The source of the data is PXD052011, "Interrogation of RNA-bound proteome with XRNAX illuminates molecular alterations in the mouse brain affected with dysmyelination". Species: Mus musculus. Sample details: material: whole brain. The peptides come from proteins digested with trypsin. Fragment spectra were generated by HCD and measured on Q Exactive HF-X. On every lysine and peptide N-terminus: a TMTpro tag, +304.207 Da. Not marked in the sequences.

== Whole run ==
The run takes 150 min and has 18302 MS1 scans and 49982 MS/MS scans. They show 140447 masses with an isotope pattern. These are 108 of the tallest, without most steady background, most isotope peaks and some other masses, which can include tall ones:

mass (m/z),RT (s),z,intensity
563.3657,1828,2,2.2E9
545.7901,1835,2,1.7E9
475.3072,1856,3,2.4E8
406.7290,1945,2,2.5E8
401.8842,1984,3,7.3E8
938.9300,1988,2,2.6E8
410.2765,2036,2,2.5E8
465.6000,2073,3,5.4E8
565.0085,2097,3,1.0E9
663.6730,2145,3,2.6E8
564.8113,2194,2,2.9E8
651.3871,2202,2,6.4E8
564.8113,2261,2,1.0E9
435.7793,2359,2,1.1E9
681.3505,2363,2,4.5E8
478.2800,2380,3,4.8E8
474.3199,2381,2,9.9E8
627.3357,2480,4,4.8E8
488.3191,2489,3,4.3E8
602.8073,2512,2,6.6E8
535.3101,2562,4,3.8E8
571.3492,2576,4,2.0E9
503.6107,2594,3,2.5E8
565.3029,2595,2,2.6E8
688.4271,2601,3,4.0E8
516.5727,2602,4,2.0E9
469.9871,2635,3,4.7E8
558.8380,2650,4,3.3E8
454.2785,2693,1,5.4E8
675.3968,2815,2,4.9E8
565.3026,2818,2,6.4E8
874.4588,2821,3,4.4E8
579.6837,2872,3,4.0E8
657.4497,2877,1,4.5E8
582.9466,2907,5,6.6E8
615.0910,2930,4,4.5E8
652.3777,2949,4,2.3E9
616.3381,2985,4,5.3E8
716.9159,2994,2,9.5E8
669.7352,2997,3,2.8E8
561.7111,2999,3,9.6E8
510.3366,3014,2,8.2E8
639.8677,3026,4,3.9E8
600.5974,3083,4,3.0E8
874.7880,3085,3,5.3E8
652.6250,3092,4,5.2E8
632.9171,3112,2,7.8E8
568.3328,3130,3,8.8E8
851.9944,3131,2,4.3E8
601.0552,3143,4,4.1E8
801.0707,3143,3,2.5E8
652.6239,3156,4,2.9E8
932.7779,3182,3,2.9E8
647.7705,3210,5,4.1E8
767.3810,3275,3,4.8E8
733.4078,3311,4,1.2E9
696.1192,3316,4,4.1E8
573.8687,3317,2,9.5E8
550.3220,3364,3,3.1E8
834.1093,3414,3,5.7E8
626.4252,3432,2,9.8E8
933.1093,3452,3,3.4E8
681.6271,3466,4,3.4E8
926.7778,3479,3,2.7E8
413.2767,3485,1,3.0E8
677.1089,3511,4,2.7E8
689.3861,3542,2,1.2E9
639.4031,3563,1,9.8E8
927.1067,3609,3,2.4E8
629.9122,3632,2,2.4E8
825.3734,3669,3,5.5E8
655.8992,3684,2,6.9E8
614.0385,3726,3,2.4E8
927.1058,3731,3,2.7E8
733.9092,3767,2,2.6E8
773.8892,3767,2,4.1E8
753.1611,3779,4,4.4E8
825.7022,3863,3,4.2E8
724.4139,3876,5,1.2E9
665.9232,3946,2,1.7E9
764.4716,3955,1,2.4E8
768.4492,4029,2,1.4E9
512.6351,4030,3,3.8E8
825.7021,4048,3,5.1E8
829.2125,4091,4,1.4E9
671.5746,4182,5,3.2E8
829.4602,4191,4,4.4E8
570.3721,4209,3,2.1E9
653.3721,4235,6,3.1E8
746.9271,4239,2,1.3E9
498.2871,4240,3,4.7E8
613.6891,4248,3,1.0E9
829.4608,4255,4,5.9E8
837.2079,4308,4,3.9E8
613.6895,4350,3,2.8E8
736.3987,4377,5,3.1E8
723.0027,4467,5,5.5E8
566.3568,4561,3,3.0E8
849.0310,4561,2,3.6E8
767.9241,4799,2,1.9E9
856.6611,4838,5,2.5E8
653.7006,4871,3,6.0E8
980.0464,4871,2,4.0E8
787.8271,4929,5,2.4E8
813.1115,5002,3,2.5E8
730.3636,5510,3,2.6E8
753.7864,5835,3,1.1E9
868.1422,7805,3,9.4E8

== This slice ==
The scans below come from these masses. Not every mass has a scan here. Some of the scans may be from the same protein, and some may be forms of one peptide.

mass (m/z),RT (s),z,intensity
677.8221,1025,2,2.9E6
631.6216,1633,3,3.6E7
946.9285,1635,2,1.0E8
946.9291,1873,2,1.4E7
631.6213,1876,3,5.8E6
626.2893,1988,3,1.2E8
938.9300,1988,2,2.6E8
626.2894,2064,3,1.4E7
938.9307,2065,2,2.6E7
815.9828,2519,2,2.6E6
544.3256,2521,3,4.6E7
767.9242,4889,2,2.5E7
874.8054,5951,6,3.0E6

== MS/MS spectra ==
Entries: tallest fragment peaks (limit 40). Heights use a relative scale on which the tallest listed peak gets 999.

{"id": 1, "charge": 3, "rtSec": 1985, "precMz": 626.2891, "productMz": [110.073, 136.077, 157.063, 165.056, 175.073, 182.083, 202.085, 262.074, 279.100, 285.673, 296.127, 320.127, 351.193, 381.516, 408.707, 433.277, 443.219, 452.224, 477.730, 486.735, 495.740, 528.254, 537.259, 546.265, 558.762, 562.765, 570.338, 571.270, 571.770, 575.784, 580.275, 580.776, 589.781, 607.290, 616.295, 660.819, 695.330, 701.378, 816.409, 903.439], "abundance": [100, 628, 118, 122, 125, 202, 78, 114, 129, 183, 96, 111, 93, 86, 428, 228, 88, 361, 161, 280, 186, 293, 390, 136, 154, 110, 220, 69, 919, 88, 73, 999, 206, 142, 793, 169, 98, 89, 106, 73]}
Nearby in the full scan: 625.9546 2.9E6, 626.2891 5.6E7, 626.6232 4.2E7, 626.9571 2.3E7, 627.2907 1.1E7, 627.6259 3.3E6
Best hit: QHMDSSTSAASSSNY (99%)
Source protein: Ribonuclease pancreatic (RNASE1, P61823, Bos taurus), a common contaminant
Ions assigned: 580.78 is b8-H2O^2 | 616.30 is b9-H2O^2 | 136.08 is imm Y | 408.71 is b4^2 | 537.26 is b7-H2O^2 | 452.22 is b5^2 | 486.74 is b6-H2O^2 | 433.28 is b1 | 570.34 is b2 | 589.78 is b8^2 | 182.08 is y1 | 495.74 is b6^2 | 285.67 is b2^2 | 660.82 is b10^2 | 546.27 is b7^2 | 279.10 is y2-NH3 | 175.07 is int. SS | 157.06 is int. SS-H2O | 816.41 is b4 | 110.07 is imm H | 695.33 is b11-H2O^2 | 296.13 is y2 | 351.19 is b3^2 | 701.38 is b3 | 443.22 is b5-H2O^2 | 202.09 is int. SN | 903.44 is b5

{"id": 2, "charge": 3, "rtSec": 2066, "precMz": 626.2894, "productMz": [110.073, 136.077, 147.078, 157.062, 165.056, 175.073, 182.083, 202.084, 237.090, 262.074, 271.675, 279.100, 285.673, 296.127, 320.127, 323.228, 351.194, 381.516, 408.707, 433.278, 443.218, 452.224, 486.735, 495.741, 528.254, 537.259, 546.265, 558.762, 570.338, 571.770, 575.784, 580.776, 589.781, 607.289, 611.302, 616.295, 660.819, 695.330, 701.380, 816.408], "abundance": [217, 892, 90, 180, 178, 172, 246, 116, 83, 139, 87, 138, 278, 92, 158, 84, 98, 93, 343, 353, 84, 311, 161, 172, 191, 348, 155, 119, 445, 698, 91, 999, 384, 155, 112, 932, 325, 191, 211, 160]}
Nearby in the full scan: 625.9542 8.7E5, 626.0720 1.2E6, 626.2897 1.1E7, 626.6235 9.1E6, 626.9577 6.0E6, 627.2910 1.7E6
Same precursor as scan 1. The peaks in common include scan 1's b4^2, b5^2, b6^2, b7^2, b8^2, b10^2, y1 and y2.
Best hit: QHMDSSTSAASSSNY (99%)
Source protein: Ribonuclease pancreatic (RNASE1, P61823, Bos taurus), a common contaminant
Ions assigned: 580.78 is b8-H2O^2 | 616.30 is b9-H2O^2 | 136.08 is imm Y | 570.34 is b2 | 589.78 is b8^2 | 433.28 is b1 | 537.26 is b7-H2O^2 | 408.71 is b4^2 | 660.82 is b10^2 | 452.22 is b5^2 | 285.67 is b2^2 | 182.08 is y1 | 110.07 is imm H | 701.38 is b3 | 695.33 is b11-H2O^2 | 157.06 is int. SS-H2O | 175.07 is int. SS | 495.74 is b6^2 | 486.74 is b6-H2O^2 | 816.41 is b4 | 546.27 is b7^2 | 279.10 is y2-NH3 | 202.08 is int. SN | 351.19 is b3^2 | 296.13 is y2 | 147.08 is int. SS-CO | 443.22 is b5-H2O^2

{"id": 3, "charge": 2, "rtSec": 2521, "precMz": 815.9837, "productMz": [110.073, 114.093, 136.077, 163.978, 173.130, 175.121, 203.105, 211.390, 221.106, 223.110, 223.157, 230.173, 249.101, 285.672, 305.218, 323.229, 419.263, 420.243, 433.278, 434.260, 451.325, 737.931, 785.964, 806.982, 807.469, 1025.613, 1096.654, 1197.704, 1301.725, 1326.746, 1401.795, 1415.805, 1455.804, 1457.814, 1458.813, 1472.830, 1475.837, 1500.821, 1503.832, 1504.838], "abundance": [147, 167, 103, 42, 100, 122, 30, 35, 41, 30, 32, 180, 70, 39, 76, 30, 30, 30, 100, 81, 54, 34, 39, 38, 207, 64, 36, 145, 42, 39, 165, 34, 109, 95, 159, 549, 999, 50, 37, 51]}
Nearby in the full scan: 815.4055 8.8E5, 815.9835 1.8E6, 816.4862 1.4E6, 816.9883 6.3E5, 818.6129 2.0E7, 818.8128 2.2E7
Best hit: ETAAAKFER (99%)
Source protein: Ribonuclease pancreatic (RNASE1, P61823, Bos taurus), a common contaminant
Ions assigned: 807.47 is precursor-NH3^2 | 1197.70 is y8 | 175.12 is y1 | 434.26 is b1 | 305.22 is tag ion | 1025.61 is y6 | 806.98 is precursor-H2O^2 | 1096.65 is y7

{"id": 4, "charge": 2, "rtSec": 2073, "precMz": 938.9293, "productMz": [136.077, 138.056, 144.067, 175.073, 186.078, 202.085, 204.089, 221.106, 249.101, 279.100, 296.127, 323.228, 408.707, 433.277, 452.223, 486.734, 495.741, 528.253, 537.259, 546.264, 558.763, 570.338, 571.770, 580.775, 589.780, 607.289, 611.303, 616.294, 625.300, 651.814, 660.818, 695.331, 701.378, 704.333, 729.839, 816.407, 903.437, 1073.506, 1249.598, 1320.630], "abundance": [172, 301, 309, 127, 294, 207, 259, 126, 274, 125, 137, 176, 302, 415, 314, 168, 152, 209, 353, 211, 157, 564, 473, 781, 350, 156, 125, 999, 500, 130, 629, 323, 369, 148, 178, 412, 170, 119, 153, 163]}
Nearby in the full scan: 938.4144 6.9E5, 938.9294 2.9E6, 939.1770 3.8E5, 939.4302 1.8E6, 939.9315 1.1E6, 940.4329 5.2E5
Same neutral mass as scan 1, in a different charge state. Shared peaks include that scan's b2, b3, b4, b5, b7^2, b8^2, b10^2 and y2.
Best hit: QHMDSSTSAASSSNY (99%)
Source protein: Ribonuclease pancreatic (RNASE1, P61823, Bos taurus), a common contaminant
Ions assigned: 616.29 is b9-H2O^2 | 580.78 is b8-H2O^2 | 660.82 is b10^2 | 570.34 is b2 | 625.30 is b9^2 | 433.28 is b1 | 816.41 is b4 | 701.38 is b3 | 537.26 is b7-H2O^2 | 589.78 is b8^2 | 695.33 is b11-H2O^2 | 546.26 is b7^2 | 202.09 is int. SN | 136.08 is imm Y | 903.44 is b5 | 1320.63 is b10 | 1249.60 is b9 | 704.33 is b11^2 | 296.13 is y2 | 651.81 is b10-H2O^2 | 175.07 is int. SS | 279.10 is y2-NH3 | 1073.51 is b7-H2O

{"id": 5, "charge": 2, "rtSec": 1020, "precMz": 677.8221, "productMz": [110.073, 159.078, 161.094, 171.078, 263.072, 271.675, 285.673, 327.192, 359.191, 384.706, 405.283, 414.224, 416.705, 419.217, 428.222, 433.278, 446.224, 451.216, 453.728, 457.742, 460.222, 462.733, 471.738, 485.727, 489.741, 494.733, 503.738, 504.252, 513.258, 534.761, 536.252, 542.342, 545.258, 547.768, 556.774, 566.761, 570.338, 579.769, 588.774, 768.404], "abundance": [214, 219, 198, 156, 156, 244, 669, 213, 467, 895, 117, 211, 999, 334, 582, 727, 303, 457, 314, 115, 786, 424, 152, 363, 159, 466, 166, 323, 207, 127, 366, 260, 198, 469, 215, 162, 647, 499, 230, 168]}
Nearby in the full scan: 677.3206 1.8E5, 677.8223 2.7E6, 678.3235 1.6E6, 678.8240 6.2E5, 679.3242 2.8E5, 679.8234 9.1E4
Best hit: QHM(ox)DSSTSAA (99%)
Source protein: Ribonuclease pancreatic (RNASE1, P61823, Bos taurus), a common contaminant
Ions assigned: 460.22 is b5^2 | 433.28 is b1 | 570.34 is b2 | 494.73 is b6-H2O^2 | 451.22 is b5-H2O^2 | 542.34 is a2 | 588.77 is b8-H2O^2 | 110.07 is imm H | 545.26 is b7-H2O^2 | 161.09 is y2 | 768.40 is b4-CH4SO | 503.74 is b6^2 | 405.28 is a1

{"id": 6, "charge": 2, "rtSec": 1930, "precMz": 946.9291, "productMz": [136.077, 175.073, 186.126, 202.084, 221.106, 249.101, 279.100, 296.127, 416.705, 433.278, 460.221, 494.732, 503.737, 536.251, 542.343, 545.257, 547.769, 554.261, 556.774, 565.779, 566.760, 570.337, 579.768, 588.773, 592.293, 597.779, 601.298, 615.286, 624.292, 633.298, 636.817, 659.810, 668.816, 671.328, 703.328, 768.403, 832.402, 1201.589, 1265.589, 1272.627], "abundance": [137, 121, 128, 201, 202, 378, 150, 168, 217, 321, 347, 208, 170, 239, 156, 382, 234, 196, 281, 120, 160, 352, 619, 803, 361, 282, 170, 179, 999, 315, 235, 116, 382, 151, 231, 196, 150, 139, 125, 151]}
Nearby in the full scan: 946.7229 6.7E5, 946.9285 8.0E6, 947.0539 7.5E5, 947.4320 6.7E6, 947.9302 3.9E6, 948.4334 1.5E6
Relative to scan 2, the neutral mass is about 16.00 Da heavier. Shared peaks include that scan's b1, b2 and y2. Moved by the same mass, divided by the ion's charge: that scan's b4 to 832.40, b7^2 to 554.26, b8^2 to 597.78, b10^2 to 668.82.
Best hit: QHM(ox)DSSTSAASSSNY (99%)
Source protein: Ribonuclease pancreatic (RNASE1, P61823, Bos taurus), a common contaminant
Ions assigned: 624.29 is b9-H2O^2 | 588.77 is b8-H2O^2 | 545.26 is b7-H2O^2 | 668.82 is b10^2 | 570.34 is b2 | 433.28 is b1 | 633.30 is b9^2 | 597.78 is b8^2 | 703.33 is b11-H2O^2 | 202.08 is int. SN | 768.40 is b4-CH4SO | 554.26 is b7^2 | 296.13 is y2 | 542.34 is a2 | 1272.63 is b10-CH4SO | 279.10 is y2-NH3 | 832.40 is b4 | 1201.59 is b9-CH4SO | 136.08 is imm Y | 1265.59 is b9 | 175.07 is int. SS | 659.81 is b10-H2O^2

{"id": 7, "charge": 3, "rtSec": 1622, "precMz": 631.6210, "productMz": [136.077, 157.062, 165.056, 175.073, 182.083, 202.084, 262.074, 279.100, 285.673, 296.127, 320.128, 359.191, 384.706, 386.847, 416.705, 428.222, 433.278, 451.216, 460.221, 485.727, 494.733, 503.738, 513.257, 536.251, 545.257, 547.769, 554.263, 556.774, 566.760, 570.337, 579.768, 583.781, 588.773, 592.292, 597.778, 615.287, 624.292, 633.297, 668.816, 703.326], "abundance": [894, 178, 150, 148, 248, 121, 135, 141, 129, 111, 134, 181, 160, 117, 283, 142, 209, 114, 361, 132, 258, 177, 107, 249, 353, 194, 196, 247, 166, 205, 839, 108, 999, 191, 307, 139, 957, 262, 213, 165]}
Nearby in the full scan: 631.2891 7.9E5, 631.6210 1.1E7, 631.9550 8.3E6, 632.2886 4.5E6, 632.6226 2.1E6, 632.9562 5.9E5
The same neutral mass as scan 6, in a different charge state, but 5 min earlier. Shared peaks include that scan's b1, b2, b7^2, b8^2, b9^2, b10^2 and y2.
Best hit: QHM(ox)DSSTSAASSSNY (99%)
Source protein: Ribonuclease pancreatic (RNASE1, P61823, Bos taurus), a common contaminant
Ions assigned: 588.77 is b8-H2O^2 | 624.29 is b9-H2O^2 | 136.08 is imm Y | 460.22 is b5^2 | 545.26 is b7-H2O^2 | 597.78 is b8^2 | 416.71 is b4^2 | 633.30 is b9^2 | 494.73 is b6-H2O^2 | 182.08 is y1 | 668.82 is b10^2 | 433.28 is b1 | 570.34 is b2 | 554.26 is b7^2 | 359.19 is b3^2 | 157.06 is int. SS-H2O | 503.74 is b6^2 | 703.33 is b11-H2O^2 | 175.07 is int. SS | 279.10 is y2-NH3 | 285.67 is b2^2 | 202.08 is int. SN | 451.22 is b5-H2O^2 | 296.13 is y2

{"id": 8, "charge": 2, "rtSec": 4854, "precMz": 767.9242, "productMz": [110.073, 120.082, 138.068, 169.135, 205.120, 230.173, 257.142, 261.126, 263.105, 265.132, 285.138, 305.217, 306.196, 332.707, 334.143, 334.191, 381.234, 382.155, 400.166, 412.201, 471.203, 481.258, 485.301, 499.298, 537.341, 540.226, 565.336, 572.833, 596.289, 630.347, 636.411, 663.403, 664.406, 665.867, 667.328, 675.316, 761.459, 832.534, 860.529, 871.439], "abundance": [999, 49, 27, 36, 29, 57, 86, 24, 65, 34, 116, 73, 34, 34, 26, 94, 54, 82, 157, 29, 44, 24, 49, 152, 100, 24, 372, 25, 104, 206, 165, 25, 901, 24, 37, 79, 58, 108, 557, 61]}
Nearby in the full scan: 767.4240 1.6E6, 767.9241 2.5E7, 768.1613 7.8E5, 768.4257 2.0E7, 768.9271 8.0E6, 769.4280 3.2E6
Best hit: PYVPVHFDASV (99%)
Source protein: Ribonuclease pancreatic (RNASE1, P61823, Bos taurus), a common contaminant
Ions assigned: 110.07 is imm H | 664.41 is b3 | 860.53 is b5 | 565.34 is b2 | 630.35 is b8^2 | 636.41 is a3 | 400.17 is int. HFD | 499.30 is b6^2 | 285.14 is int. HF | 832.53 is a5 | 596.29 is int. PVHFD | 537.34 is a2 | 334.19 is int. PVH | 257.14 is int. HF-CO | 675.32 is y6 | 305.22 is tag ion | 263.11 is int. FD | 871.44 is y8 | 761.46 is b4 | 120.08 is imm F | 471.20 is int. HFDA | 667.33 is int. PVHFDA | 205.12 is y2 | 334.14 is int. FDA | 572.83 is b7^2 | 481.26 is int. PVHF | 665.87 is b9^2

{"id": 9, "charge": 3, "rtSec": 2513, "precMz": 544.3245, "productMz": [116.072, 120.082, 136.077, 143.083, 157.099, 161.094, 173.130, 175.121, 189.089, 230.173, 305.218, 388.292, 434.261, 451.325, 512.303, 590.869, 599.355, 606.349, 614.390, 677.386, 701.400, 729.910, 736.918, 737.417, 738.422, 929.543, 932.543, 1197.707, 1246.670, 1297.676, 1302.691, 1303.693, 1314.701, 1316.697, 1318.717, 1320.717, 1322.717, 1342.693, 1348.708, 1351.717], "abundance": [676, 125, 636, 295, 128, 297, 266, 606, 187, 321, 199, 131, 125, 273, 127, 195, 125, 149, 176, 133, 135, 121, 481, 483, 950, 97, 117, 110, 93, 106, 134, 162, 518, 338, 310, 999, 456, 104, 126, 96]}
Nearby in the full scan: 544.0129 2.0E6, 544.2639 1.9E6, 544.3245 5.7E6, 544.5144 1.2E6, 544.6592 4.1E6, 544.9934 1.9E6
Same neutral mass as scan 3, in a different charge state and at about the same time. The peaks in common include scan 3's b1, y1 and y8.
Best hit: ETAAAKFER (90%)
Source protein: Ribonuclease pancreatic (RNASE1, P61823, Bos taurus), a common contaminant
Ions assigned: 175.12 is y1 | 305.22 is tag ion | 590.87 is b6^2 | 606.35 is b3 | 677.39 is b4 | 434.26 is b1 | 599.36 is y8^2 | 120.08 is imm F | 1197.71 is y8

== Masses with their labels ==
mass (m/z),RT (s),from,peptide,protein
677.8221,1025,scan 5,QHM(ox)DSSTSAA,"RNASE1 of Bos taurus, a contaminant"
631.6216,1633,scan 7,QHM(ox)DSSTSAASSSNY,"RNASE1 of Bos taurus, a contaminant"
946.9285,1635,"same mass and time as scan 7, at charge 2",QHM(ox)DSSTSAASSSNY,"RNASE1 of Bos taurus, a contaminant"
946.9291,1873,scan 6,QHM(ox)DSSTSAASSSNY,"RNASE1 of Bos taurus, a contaminant"
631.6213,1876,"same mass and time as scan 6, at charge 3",QHM(ox)DSSTSAASSSNY,"RNASE1 of Bos taurus, a contaminant"
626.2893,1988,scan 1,QHMDSSTSAASSSNY,"RNASE1 of Bos taurus, a contaminant"
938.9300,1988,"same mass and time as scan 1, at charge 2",QHMDSSTSAASSSNY,"RNASE1 of Bos taurus, a contaminant"
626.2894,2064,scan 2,QHMDSSTSAASSSNY,"RNASE1 of Bos taurus, a contaminant"
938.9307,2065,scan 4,QHMDSSTSAASSSNY,"RNASE1 of Bos taurus, a contaminant"
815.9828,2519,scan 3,ETAAAKFER,"RNASE1 of Bos taurus, a contaminant"
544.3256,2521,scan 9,ETAAAKFER,"RNASE1 of Bos taurus, a contaminant"
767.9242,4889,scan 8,PYVPVHFDASV,"RNASE1 of Bos taurus, a contaminant"
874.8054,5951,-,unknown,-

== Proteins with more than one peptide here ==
- Scans 1, 2, 3, 4, 5, 6, 7, 8 and 9: 4 peptides of Ribonuclease pancreatic (RNASE1, P61823, Bos taurus), a common contaminant. These scans cover residues 28-51 and 140-150 of its 150 residues.